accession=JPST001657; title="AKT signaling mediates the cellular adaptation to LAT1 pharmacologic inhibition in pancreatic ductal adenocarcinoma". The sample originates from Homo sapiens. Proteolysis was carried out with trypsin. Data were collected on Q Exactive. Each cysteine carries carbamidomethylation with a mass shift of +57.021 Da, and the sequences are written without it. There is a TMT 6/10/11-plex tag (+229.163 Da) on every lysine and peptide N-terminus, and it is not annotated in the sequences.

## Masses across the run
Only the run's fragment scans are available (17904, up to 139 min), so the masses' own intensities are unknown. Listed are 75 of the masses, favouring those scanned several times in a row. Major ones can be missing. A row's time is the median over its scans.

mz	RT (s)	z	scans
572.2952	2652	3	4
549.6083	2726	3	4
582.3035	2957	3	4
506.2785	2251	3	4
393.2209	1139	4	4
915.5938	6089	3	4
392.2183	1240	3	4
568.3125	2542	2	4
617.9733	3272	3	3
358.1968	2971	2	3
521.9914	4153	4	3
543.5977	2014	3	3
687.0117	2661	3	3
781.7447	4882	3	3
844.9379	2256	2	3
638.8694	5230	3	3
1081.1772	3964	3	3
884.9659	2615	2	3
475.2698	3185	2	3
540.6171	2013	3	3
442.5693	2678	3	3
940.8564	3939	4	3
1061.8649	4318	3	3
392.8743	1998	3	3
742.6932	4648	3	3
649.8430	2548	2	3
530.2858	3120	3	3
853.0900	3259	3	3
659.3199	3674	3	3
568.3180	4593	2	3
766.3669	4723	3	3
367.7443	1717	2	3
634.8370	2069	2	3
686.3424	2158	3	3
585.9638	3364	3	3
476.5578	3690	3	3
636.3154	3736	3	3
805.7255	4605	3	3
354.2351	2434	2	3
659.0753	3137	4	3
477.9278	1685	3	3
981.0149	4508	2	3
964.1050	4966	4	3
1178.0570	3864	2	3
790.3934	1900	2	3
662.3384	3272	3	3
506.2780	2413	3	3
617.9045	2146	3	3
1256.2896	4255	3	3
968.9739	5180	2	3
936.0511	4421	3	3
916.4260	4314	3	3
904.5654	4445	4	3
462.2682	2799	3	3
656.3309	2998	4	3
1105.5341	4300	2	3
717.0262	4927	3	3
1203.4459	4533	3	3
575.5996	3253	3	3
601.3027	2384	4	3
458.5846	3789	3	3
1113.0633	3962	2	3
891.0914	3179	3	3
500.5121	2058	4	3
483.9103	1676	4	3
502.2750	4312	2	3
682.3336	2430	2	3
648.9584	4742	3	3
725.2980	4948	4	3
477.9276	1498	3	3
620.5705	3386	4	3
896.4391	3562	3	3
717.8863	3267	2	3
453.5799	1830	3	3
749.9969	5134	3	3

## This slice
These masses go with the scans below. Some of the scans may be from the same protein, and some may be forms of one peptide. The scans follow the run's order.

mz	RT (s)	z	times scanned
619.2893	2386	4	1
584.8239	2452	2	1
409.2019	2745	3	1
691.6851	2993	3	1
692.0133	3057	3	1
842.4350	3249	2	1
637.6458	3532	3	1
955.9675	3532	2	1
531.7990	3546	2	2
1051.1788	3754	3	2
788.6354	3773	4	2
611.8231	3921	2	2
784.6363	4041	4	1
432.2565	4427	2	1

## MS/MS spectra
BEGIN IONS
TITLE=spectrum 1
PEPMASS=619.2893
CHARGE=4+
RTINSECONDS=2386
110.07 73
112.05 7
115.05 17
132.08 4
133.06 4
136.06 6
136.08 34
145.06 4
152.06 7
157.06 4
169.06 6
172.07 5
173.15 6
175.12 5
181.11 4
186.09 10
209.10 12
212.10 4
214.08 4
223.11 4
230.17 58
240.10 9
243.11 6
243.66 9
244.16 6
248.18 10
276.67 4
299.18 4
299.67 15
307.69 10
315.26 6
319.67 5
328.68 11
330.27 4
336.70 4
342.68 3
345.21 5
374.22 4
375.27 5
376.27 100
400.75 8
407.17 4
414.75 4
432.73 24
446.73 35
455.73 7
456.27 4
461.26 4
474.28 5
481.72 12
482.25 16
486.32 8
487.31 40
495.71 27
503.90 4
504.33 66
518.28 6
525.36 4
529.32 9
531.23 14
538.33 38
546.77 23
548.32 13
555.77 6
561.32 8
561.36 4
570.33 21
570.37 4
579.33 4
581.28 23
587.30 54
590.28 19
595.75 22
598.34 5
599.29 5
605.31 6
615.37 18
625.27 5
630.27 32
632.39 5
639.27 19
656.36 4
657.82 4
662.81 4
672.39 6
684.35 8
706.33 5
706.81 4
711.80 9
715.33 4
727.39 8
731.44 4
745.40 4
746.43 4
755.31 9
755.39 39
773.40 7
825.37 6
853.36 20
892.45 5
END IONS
Fragment annotation:
- imm. H, 110.07
- internal GG, 115.05
- imm. Y, 136.08
- internal SG, 145.06
- internal GGG, 172.07
- internal AH-CO, 181.11
- internal GQ, 186.09
- internal AH, 209.10
- whole tag, 230.17
- internal GGQ, 243.11
- y2-NH3++, 244.16
- y4-NH3++, 336.70
- y4++, 345.21
- b2, 374.22
- y1, 376.27
- b8-H3PO4++, 446.73
- b3, 461.26
- b9-H3PO4++, 482.25
- y2-H2O, 486.32
- y2-NH3, 487.31
- b8++, 495.71
- y2, 504.33
- b4, 518.28
- b9++, 531.23
- b10-H3PO4++, 546.77
- b5-H3PO4, 587.30
- b11-H3PO4++, 590.28
- b10++, 595.75
- y3-NH3, 615.37
- b11-H2O++, 630.27
- y3, 632.39
- b11++, 639.27
- y4-NH3, 672.39
- b6-H3PO4, 684.35
- b12-H2O++, 711.80
- b13-H3PO4++, 715.33
- y5, 746.43
- b13-H2O++, 755.31
- b7-H3PO4, 755.39
- a7, 825.37
- b7, 853.36
- b8-H3PO4, 892.45
Plausible peptides:
* GSSGS[+79.9663]PAHAESYSSGGGGQQK	99%

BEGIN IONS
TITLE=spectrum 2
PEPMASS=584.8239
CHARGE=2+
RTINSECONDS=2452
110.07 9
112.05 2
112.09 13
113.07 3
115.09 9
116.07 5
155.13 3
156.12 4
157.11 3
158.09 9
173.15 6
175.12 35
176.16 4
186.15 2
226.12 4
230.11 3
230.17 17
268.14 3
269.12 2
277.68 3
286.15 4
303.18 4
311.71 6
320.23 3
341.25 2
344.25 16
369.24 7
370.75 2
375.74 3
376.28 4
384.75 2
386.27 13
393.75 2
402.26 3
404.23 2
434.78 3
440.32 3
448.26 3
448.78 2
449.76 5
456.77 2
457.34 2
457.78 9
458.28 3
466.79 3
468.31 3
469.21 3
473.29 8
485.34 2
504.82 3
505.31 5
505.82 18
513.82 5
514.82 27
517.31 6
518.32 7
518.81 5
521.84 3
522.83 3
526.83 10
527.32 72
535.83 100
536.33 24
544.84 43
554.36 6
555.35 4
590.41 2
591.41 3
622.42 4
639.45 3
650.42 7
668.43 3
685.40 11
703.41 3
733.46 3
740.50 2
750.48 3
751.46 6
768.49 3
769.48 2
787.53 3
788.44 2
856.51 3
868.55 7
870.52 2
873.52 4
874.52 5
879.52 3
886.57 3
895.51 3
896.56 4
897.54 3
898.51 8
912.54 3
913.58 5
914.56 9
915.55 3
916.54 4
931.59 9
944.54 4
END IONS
Fragment annotation:
- imm. R-NH3, 112.09
- y1-H2O, 157.11
- y1-NH3, 158.09
- y1, 175.12
- whole tag, 230.17
- y2-NH3, 286.15
- y2, 303.18
- b5-H3PO4++, 384.75
- b1, 386.27
- y3, 404.23
- b6-H3PO4++, 448.78
- a2, 457.34
- b2-NH3, 468.31
- b2, 485.34
- y4, 517.31
- p-H3PO4++, 535.83
- b3-H3PO4, 554.36
- y6-H3PO4, 685.40
- b5-H3PO4, 768.49
- b6-H3PO4, 896.56
Plausible peptides:
* RVS[+79.9663]LTQR	98%

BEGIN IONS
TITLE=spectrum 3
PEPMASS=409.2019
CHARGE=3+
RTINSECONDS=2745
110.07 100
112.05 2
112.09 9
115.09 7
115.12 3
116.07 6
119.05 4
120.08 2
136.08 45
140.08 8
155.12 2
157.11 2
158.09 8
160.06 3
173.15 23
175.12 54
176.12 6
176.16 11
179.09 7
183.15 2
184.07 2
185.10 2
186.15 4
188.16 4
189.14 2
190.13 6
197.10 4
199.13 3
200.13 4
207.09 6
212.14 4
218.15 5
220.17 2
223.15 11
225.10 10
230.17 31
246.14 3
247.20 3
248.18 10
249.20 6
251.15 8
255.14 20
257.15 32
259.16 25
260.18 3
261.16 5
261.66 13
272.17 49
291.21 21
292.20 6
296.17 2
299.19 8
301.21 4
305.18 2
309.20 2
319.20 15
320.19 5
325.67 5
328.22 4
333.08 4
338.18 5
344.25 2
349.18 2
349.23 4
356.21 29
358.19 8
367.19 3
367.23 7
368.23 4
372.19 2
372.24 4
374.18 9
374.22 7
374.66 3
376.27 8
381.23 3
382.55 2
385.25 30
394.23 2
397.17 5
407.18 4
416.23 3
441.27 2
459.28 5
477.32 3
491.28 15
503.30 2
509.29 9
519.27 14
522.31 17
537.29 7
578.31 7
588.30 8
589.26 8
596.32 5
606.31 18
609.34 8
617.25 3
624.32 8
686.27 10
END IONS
Fragment annotation:
- imm. H, 110.07
- imm. R-NH3, 112.09
- imm. Y, 136.08
- y1-H2O, 157.11
- y1-NH3, 158.09
- y1, 175.12
- internal SH-CO, 197.10
- internal SH-H2O, 207.09
- internal HL-CO, 223.15
- internal SH, 225.10
- whole tag, 230.17
- internal HL, 251.15
- y2-NH3, 255.14
- y4++, 261.66
- y2, 272.17
- y5-H2O++, 296.17
- y5++, 305.18
- internal SHL, 338.18
- b2-H3PO4, 356.21
- y3-NH3, 368.23
- b5-H3PO4++, 372.19
- y3, 385.25
- b1, 397.17
- b3-H3PO4, 519.27
- y4, 522.31
- a3, 589.26
- b4-H3PO4, 606.31
- y5, 609.34
- b3, 617.25
- b4-H2O, 686.27
Plausible peptides:
* S[+79.9663]GYSHLPR	99%

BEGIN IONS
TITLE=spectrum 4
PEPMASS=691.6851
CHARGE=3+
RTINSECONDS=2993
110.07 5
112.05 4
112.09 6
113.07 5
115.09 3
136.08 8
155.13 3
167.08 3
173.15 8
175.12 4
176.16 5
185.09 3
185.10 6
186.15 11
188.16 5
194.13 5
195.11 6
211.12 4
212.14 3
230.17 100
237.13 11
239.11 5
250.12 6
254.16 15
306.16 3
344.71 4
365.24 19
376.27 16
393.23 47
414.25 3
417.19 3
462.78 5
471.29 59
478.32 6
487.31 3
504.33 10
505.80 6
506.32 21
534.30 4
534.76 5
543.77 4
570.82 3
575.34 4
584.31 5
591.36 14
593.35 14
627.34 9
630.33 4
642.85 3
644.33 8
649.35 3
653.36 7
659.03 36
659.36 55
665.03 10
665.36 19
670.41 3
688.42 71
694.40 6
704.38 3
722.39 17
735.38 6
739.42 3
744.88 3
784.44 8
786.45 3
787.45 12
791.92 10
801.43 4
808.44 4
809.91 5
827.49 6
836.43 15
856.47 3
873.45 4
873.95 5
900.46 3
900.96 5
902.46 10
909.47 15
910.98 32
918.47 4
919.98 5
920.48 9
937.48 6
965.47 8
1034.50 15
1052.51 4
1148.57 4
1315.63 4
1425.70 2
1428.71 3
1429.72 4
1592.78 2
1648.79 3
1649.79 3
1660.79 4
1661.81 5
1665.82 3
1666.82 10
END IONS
Fragment annotation:
- imm. R-NH3, 112.09
- imm. Y, 136.08
- internal PS-H2O, 167.08
- internal PS, 185.09
- whole tag, 230.17
- internal PR, 254.16
- y4++, 344.71
- a1, 365.24
- y1, 376.27
- b1, 393.23
- y5-NH3++, 414.25
- y6-NH3++, 462.78
- y6++, 471.29
- a2, 478.32
- y2-NH3, 487.31
- y2, 504.33
- y7-H3PO4++, 505.80
- b2, 506.32
- b3-H2O, 575.34
- y3, 591.36
- b3, 593.35
- y9-H3PO4++, 627.34
- b9-H3PO4++, 644.33
- p-H3PO4+++, 659.03
- p-H3PO4+++ 13C, 659.36
- y4-H2O, 670.41
- y4, 688.42
- a4, 694.40
- b4-H2O, 704.38
- b4, 722.39
- y11-H3PO4++, 735.38
- y12-H3PO4++, 791.92
- a5, 808.44
- y5-NH3, 827.49
- b5, 836.43
- a6, 937.48
- b6, 965.47
- b7-H3PO4, 1034.50
Plausible peptides:
* YISENES[+79.9663]PRPSQK	99%

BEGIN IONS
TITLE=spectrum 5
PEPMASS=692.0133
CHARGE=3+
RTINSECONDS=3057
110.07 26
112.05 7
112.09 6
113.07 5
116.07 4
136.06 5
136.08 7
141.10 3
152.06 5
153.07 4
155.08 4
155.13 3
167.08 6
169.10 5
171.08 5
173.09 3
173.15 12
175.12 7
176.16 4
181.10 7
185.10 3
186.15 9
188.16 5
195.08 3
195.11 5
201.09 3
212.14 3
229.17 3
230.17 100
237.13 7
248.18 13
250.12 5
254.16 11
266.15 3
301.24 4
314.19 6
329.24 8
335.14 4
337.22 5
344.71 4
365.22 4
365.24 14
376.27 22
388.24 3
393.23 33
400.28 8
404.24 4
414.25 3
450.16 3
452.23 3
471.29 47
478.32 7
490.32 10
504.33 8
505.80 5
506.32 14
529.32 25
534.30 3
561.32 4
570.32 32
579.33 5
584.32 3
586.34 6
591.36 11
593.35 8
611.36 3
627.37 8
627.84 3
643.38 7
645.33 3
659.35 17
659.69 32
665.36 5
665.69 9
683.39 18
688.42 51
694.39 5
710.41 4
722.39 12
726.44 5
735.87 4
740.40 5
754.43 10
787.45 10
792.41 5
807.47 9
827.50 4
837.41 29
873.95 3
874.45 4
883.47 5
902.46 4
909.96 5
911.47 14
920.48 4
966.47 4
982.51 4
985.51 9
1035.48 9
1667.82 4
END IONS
Fragment annotation:
- imm. R-NH3, 112.09
- imm. Y, 136.08
- whole tag, 230.17
- y4++, 344.71
- a1, 365.24
- y1, 376.27
- b1, 393.23
- y5-NH3++, 414.25
- y6++, 471.29
- a2, 478.32
- y2, 504.33
- y7-H3PO4++, 505.80
- b2, 506.32
- y8-H3PO4++, 570.32
- y3, 591.36
- b3, 593.35
- y4, 688.42
- a4, 694.39
- b4, 722.39
- y5-NH3, 827.50
Plausible peptides:
* YISENES[+79.9663]PRPSQK at M+1	85%

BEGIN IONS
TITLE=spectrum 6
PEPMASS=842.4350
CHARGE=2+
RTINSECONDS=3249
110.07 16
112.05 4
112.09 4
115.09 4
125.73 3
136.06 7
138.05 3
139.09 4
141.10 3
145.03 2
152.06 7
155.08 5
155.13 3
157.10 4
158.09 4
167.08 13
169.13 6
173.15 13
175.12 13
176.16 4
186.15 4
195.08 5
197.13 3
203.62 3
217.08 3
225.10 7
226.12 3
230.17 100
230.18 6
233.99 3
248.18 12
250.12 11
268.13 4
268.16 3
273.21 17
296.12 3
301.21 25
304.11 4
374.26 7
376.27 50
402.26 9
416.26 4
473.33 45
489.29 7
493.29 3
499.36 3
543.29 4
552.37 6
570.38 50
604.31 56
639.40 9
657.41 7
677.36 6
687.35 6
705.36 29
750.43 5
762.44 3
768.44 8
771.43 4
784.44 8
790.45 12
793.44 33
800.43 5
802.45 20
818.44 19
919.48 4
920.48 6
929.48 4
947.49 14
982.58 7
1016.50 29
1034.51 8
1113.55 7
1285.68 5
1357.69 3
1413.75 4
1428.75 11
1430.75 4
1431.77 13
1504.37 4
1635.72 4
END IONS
Fragment annotation:
- internal DT, 217.08
- whole tag, 230.17
- a1, 273.21
- b1, 301.21
- internal TSD, 304.11
- a2, 374.26
- y1, 376.27
- b2, 402.26
- y2, 473.33
- b3, 489.29
- y3-H2O, 552.37
- y3, 570.38
- b4, 604.31
- y4-H3PO4, 639.40
- a5, 677.36
- b5-H2O, 687.35
- b5, 705.36
- y5-H3PO4, 768.44
- a6, 790.45
- p-H3PO4++, 793.44
- b6-H2O, 800.43
- b6, 818.44
- b7-H2O, 929.48
- b7, 947.49
- y7-H3PO4, 982.58
- b8-H3PO4, 1016.50
- b9-H3PO4, 1113.55
- y10-H3PO4, 1285.68
Plausible peptides:
* ATSDTLES[+79.9663]PPK	99%

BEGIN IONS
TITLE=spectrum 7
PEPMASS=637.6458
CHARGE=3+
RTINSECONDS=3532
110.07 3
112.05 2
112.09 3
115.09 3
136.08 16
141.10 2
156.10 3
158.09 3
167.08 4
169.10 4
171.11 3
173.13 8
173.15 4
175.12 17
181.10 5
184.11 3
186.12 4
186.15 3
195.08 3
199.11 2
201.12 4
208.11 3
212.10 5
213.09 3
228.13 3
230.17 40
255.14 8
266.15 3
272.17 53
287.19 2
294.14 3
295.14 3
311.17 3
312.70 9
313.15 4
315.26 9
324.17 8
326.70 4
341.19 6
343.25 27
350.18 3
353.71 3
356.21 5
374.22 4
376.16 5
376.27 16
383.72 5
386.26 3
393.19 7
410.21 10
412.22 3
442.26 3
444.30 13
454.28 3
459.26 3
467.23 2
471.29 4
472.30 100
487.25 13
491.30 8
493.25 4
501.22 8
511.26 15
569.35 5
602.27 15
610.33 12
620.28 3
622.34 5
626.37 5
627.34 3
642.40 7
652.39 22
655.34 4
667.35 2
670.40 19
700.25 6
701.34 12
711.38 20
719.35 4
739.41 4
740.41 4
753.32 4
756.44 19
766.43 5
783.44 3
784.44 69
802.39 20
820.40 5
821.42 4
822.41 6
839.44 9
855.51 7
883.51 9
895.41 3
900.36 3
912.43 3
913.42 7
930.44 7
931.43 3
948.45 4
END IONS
Fragment annotation:
- imm. R-NH3, 112.09
- y1-NH3, 158.09
- internal PT-CO, 171.11
- internal TV-CO, 173.13
- y1, 175.12
- internal PT-H2O, 181.10
- internal PT, 199.11
- internal TV, 201.12
- internal VQ, 228.13
- whole tag, 230.17
- y2-NH3, 255.14
- y2, 272.17
- internal PTN-H2O, 295.14
- internal PTN, 313.15
- a1, 315.26
- y3-H3PO4, 341.19
- b1, 343.25
- internal PTNV, 412.22
- a2, 444.30
- b2-H2O, 454.28
- b2, 472.30
- y4-H3PO4, 501.22
- b3, 569.35
- y5-H3PO4, 602.27
- a4, 642.40
- b4-H2O, 652.39
- b4, 670.40
- y5, 700.25
- y6-H3PO4, 701.34
- a5, 756.44
- b5-H2O, 766.43
- b5, 784.44
- y7-H3PO4, 802.39
- a6, 855.51
- b6, 883.51
- y7, 900.36
- y8-H3PO4, 930.44
Plausible peptides:
* LEPTNVQTVTCS[+79.9663]PR	99%

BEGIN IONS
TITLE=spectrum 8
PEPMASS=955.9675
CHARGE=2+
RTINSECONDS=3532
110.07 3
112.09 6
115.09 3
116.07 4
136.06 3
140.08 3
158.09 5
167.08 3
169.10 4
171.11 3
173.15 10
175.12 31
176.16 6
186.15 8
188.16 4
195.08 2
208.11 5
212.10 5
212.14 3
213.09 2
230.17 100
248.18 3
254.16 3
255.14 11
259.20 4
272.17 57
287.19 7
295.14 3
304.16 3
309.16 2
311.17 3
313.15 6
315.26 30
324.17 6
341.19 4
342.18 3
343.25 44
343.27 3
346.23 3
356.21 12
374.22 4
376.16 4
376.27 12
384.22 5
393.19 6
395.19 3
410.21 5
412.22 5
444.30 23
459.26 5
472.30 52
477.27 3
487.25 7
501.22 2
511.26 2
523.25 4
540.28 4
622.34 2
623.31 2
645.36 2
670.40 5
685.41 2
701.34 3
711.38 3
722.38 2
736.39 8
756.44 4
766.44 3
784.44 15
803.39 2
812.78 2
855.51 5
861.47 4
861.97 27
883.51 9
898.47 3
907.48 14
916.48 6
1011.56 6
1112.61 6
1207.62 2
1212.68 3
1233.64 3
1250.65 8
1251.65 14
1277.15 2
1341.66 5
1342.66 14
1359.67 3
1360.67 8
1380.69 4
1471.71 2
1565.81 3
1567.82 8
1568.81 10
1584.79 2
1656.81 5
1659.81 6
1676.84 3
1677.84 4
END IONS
Same neutral mass as scan 7, in a different charge state and at about the same time. Recurring here: that scan's b1, b2, b4, b5, b6, y1 and y2.
Fragment annotation:
- imm. R-NH3, 112.09
- y1-NH3, 158.09
- y1, 175.12
- whole tag, 230.17
- y2-H2O, 254.16
- y2-NH3, 255.14
- y2, 272.17
- internal PTN-H2O, 295.14
- internal PTN, 313.15
- a1, 315.26
- y3-H3PO4, 341.19
- internal NVQ, 342.18
- b1, 343.25
- internal PTNV, 412.22
- a2, 444.30
- b2, 472.30
- y4-H3PO4, 501.22
- internal PTNVQ, 540.28
- b4, 670.40
- y6-H3PO4, 701.34
- a5, 756.44
- b5, 784.44
- a6, 855.51
- b6, 883.51
- b7, 1011.56
- b8, 1112.61
- y12-H3PO4, 1341.66
Plausible peptides:
* LEPTNVQTVTCS[+79.9663]PR	98%

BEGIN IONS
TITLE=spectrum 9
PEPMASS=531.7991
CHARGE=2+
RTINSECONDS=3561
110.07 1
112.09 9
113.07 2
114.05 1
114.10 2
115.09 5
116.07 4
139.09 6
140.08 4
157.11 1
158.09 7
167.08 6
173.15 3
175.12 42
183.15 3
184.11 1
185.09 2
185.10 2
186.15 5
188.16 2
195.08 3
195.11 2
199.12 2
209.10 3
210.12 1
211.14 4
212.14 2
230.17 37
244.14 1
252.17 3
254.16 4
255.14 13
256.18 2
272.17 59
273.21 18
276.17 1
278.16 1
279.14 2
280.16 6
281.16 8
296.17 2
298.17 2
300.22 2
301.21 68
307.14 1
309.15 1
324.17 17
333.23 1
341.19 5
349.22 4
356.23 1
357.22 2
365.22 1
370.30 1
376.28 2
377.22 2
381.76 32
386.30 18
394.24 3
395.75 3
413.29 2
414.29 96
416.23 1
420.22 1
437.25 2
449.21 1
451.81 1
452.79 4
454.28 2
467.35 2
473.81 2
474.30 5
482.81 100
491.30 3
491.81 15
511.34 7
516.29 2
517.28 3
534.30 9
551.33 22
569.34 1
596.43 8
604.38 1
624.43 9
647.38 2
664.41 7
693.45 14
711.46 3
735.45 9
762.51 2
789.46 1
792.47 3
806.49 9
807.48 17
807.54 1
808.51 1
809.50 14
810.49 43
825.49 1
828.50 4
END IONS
Fragment annotation:
- imm. R-NH3, 112.09
- y1-H2O, 157.11
- y1-NH3, 158.09
- y1, 175.12
- internal LP-CO, 183.15
- internal LP, 211.14
- whole tag, 230.17
- y2-H2O, 254.16
- y2-NH3, 255.14
- y2, 272.17
- a1, 273.21
- y5-H3PO4++, 276.17
- b1, 301.21
- y3-H3PO4, 341.19
- a2, 386.30
- b2, 414.29
- y4-H3PO4, 454.28
- p-H3PO4++, 482.81
- b3, 511.34
- y5-H3PO4, 551.33
- a4, 596.43
- b4, 624.43
- y6-H3PO4, 664.41
- b5-H3PO4, 693.45
Plausible peptides:
* ALPLS[+79.9663]PR	99%

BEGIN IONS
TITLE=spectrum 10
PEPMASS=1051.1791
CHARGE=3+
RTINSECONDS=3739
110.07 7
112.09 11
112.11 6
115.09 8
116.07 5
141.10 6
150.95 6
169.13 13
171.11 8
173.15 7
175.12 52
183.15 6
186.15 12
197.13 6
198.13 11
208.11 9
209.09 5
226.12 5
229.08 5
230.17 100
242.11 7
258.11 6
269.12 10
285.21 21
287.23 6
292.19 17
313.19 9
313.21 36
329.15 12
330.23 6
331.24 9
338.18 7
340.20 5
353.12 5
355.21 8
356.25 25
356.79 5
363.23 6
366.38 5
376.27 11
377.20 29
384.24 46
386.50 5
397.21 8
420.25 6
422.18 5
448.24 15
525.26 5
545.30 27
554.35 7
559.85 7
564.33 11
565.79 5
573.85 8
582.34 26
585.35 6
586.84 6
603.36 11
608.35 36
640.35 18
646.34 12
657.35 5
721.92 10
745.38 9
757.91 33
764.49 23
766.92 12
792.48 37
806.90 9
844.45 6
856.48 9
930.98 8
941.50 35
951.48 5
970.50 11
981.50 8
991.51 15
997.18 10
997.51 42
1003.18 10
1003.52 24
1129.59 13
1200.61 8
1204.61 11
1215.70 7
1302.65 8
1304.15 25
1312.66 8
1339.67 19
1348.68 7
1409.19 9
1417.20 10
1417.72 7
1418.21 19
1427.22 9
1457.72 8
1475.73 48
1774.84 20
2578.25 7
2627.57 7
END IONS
Fragment annotation:
- imm. R-NH3, 112.09
- y1, 175.12
- whole tag, 230.17
- internal AEQ, 329.15
- internal PTR, 355.21
- b1, 377.20
- b2-CH4SO, 384.24
- internal PVAE, 397.21
- a2, 420.25
- b2, 448.24
- internal PVAEQ, 525.26
- b4-CH4SO, 582.34
- b10-H3PO4++, 640.35
- b4, 646.34
- y6, 745.38
- b6-CH4SO, 792.48
- y7, 844.45
- b6, 856.48
- y8, 941.50
- y10, 1129.59
- y11, 1200.61
- y23-H3PO4++, 1204.61
- y14, 1475.73
- y17, 1774.84
Plausible peptides:
* M[+15.9949]APTPIPTRS[+79.9663]PSDSSTASTPVAEQIER	90%
* M[+15.9949]APTPIPT[+79.9663]RSPSDSSTASTPVAEQIER	5%
The fragments leave the site open.

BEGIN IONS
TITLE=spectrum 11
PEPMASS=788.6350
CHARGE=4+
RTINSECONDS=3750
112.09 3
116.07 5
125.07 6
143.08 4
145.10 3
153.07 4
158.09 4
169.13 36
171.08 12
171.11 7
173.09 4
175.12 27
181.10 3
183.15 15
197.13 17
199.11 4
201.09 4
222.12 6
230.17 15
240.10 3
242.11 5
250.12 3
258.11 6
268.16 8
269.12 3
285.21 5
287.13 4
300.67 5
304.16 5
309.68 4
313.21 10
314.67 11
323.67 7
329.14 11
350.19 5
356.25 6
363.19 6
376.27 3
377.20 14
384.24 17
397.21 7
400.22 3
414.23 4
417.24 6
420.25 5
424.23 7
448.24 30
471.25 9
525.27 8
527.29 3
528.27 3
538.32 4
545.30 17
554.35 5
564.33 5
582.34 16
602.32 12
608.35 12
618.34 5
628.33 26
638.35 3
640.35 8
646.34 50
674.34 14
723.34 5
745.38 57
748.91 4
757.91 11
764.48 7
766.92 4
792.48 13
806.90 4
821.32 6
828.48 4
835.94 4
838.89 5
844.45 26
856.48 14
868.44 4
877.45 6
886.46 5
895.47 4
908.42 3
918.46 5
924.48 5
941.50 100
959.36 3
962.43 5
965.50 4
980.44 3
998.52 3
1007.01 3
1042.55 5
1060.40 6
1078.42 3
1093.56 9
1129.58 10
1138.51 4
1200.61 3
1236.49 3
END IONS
Same neutral mass as scan 10, at another charge and at about the same time. The peaks in common include scan 10's b4, b6, y1, y6, y7, y8, y10 and y11.
Fragment annotation:
- imm. R-NH3, 112.09
- internal TA-CO, 145.10
- y1-NH3, 158.09
- internal PV-CO, 169.13
- internal VA, 171.11
- internal TA, 173.09
- y1, 175.12
- internal PT-H2O, 181.10
- internal PV, 197.13
- internal PT, 199.11
- internal AE, 201.09
- whole tag, 230.17
- internal EQ-H2O, 240.10
- internal EQ, 258.11
- internal PVA, 268.16
- y2-NH3, 287.13
- y2, 304.16
- internal AEQ, 329.14
- b1, 377.20
- b2-CH4SO, 384.24
- internal PVAE, 397.21
- y3-NH3, 400.22
- y3, 417.24
- a2, 420.25
- b2, 448.24
- y8++, 471.25
- internal PVAEQ, 525.27
- y4-H2O, 527.29
- y4-NH3, 528.27
- b4-CH4SO, 582.34
- a4, 618.34
- b4-H2O, 628.33
- internal PVAEQI, 638.35
- b10-H3PO4++, 640.35
- b4, 646.34
- y5, 674.34
- y6, 745.38
- b6-CH4SO, 792.48
- a6, 828.48
- b13++, 838.89
- y7, 844.45
- b6, 856.48
- y8-NH3, 924.48
- y8, 941.50
- y9, 1042.55
- y10, 1129.58
- y11, 1200.61
Plausible peptides:
* M[+15.9949]APTPIPTRS[+79.9663]PSDSSTASTPVAEQIER	80%
* M[+15.9949]APTPIPT[+79.9663]RSPSDSSTASTPVAEQIER	15%
The fragments leave the site open.

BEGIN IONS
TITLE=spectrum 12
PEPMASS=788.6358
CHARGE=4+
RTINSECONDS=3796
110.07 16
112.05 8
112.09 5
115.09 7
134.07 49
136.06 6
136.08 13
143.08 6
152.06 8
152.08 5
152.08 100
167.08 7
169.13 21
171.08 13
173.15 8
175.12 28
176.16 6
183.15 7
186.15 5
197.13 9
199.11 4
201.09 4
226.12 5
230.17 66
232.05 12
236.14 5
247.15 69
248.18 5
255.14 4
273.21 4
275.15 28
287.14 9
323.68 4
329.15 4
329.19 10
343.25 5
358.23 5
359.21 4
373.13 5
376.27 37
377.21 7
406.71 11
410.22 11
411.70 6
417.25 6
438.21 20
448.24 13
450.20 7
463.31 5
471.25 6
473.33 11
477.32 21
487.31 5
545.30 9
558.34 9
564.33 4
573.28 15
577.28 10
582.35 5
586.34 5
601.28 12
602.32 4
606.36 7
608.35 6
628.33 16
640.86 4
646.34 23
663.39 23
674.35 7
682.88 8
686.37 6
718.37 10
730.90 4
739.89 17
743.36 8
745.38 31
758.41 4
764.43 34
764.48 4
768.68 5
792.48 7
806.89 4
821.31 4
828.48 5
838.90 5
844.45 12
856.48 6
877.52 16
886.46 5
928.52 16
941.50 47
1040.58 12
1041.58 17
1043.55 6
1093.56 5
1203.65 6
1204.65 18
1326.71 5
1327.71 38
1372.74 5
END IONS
Fragment annotation:
- imm. R-NH3, 112.09
- y1, 175.12
- whole tag, 230.17
- y2-NH3, 287.14
- b1, 377.21
- y3, 417.25
- b2, 448.24
- y8++, 471.25
- b4-CH4SO, 582.35
- b4-H2O, 628.33
- b4, 646.34
- y5, 674.35
- y6, 745.38
- b6-CH4SO, 792.48
- a6, 828.48
- b13++, 838.90
- y7, 844.45
- b6, 856.48
- y8, 941.50
Plausible peptides:
* M[+15.9949]APTPIPTRS[+79.9663]PSDSSTASTPVAEQIER	40%
* M[+15.9949]APTPIPTRSPSDSSTAST[+79.9663]PVAEQIER	20%
* M[+15.9949]APTPIPTRSPS[+79.9663]DSSTASTPVAEQIER	10%
* M[+15.9949]APTPIPT[+79.9663]RSPSDSSTASTPVAEQIER	10%
The fragments leave the site open.

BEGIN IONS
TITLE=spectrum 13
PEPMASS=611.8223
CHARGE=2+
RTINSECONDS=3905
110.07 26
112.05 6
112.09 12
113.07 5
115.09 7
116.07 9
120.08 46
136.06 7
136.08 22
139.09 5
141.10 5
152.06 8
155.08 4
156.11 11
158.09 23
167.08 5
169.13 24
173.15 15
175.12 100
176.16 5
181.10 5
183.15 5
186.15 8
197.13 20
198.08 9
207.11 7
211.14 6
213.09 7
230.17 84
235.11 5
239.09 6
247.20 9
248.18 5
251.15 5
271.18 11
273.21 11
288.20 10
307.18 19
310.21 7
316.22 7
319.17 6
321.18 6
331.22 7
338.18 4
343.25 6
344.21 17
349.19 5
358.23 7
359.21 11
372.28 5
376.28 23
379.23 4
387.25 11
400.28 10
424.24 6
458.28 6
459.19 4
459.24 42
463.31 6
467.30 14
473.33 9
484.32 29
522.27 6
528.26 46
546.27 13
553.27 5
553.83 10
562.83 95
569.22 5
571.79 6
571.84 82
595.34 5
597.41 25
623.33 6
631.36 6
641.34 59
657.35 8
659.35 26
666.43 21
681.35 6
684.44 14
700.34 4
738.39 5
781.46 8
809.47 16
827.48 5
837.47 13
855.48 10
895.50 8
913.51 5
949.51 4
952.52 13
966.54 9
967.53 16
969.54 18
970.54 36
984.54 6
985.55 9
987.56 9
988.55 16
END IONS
Fragment annotation:
- imm. R-NH3, 112.09
- y1-NH3, 158.09
- y1, 175.12
- whole tag, 230.17
- y2-NH3, 271.18
- y2, 288.20
- internal LPV, 310.21
- a1, 316.22
- b1, 344.21
- b2, 459.24
- y4-NH3, 467.30
- y4, 484.32
- b3-H3PO4, 528.26
- p-H3PO4++, 562.83
- y5, 597.41
- b4-H3PO4, 641.34
- y6-H3PO4, 666.43
- b5-H3PO4, 738.39
- y7-H3PO4, 781.46
- b6-H3PO4, 837.47
Plausible peptides:
* NDS[+79.9663]LPVLR	99%

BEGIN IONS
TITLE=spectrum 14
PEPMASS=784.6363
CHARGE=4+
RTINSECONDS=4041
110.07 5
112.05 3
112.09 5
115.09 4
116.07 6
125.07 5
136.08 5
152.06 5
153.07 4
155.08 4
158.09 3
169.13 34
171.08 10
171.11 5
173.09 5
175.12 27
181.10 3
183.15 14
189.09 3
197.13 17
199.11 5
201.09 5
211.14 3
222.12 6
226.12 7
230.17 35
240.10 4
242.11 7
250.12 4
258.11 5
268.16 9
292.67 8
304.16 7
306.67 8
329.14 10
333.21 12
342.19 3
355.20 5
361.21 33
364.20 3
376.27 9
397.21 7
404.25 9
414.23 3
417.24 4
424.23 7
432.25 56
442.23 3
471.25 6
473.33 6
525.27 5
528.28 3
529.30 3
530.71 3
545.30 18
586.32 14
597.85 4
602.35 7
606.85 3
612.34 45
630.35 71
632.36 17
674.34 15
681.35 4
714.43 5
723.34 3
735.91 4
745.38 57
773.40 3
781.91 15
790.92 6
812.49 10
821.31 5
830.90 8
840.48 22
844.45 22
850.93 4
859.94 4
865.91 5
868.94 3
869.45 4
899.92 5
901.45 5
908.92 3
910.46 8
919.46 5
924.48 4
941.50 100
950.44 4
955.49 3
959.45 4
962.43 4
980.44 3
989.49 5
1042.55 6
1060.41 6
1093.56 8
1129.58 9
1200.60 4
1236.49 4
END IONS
Compared with scan 10, this peptide measures about 16.00 Da lighter. Shared peaks include that scan's y1, y6, y7, y8 and y10. Shifted by that mass: that scan's b1 to 361.21, b2 to 432.25, b4 to 630.35, b6 to 840.48.
Fragment annotation:
- imm. R-NH3, 112.09
- internal TA-H2O, 155.08
- y1-NH3, 158.09
- internal PV-CO, 169.13
- internal ST-H2O, 171.08
- internal VA, 171.11
- internal TA, 173.09
- y1, 175.12
- internal PT-H2O, 181.10
- internal PI-CO, 183.15
- internal ST, 189.09
- internal PV, 197.13
- internal PT, 199.11
- internal AE, 201.09
- internal PI, 211.14
- whole tag, 230.17
- internal EQ-H2O, 240.10
- internal EQ, 258.11
- internal PVA, 268.16
- y2, 304.16
- internal AEQ, 329.14
- a1, 333.21
- b1, 361.21
- internal PVAE, 397.21
- a2, 404.25
- b2-H2O, 414.23
- y3, 417.24
- b2, 432.25
- internal AEQI, 442.23
- y8++, 471.25
- internal PVAEQ, 525.27
- y4-NH3, 528.28
- b3, 529.30
- y4, 545.30
- b9++, 597.85
- a4, 602.35
- b4-H2O, 612.34
- b4, 630.35
- b10-H3PO4++, 632.36
- y5, 674.34
- b10++, 681.35
- y6, 745.38
- b13-H3PO4++, 781.91
- a6, 812.49
- b13++, 830.90
- b6, 840.48
- y7, 844.45
- b15-H3PO4++, 868.94
- b15-H3PO4++ 13C, 869.45
- b15-H2O++, 908.92
- b16-H3PO4++, 919.46
- y8-NH3, 924.48
- y8, 941.50
- b16-H2O++, 959.45
- y9, 1042.55
- y10, 1129.58
Plausible peptides:
* MAPTPIPTRS[+79.9663]PSDSSTASTPVAEQIER	95%

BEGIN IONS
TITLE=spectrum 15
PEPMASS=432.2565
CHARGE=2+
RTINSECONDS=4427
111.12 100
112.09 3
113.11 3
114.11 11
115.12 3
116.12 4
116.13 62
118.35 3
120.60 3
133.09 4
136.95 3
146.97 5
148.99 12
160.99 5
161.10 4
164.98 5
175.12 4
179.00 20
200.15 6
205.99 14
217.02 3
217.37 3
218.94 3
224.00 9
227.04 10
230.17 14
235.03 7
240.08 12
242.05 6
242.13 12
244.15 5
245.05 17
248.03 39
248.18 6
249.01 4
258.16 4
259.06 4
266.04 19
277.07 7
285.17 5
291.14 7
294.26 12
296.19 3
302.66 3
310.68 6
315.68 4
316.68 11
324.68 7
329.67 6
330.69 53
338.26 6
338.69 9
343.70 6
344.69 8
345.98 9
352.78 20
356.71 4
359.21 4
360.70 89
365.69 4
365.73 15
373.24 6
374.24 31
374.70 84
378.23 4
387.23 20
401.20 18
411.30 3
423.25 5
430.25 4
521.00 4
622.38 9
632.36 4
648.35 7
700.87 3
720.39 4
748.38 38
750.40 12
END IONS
Fragment annotation: no ion series assigned
Plausible peptides: unidentified

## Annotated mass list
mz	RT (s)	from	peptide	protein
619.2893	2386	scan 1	GSSGS[+79.9663]PAHAESYSSGGGGQQK	FOSL2
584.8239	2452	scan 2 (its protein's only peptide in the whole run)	RVS[+79.9663]LTQR	PPP1R16A (rests on one peptide)
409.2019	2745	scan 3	S[+79.9663]GYSHLPR	RHBDF2
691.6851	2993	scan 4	YISENES[+79.9663]PRPSQK	USP1
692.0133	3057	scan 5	YISENES[+79.9663]PRPSQK at M+1	USP1
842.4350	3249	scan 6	ATSDTLES[+79.9663]PPK	USP1
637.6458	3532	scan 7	LEPTNVQTVTCS[+79.9663]PR	CDC6
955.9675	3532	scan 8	LEPTNVQTVTCS[+79.9663]PR	CDC6
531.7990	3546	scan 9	ALPLS[+79.9663]PR	CDC6
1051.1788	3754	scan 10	M[+15.9949]APTPIPTRS[+79.9663]PSDSSTASTPVAEQIER (site uncertain)	DBN1
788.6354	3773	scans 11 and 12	M[+15.9949]APTPIPTRS[+79.9663]PSDSSTASTPVAEQIER (site uncertain)	DBN1
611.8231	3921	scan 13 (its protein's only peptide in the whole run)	NDS[+79.9663]LPVLR	MFF (rests on one peptide)
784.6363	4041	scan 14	MAPTPIPTRS[+79.9663]PSDSSTASTPVAEQIER	DBN1
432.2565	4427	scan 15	unlabelled	-

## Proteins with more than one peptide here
- Scans 4, 5 and 6: 2 peptides of Ubiquitin carboxyl-terminal hydrolase 1 (USP1, O94782). These scans cover residues 306-316 and 321-333 of its 785 residues.
- Scans 7, 8 and 9: 2 peptides of Cell division control protein 6 homolog (CDC6, Q99741). These scans cover residues 34-47 and 50-56 of its 560 residues.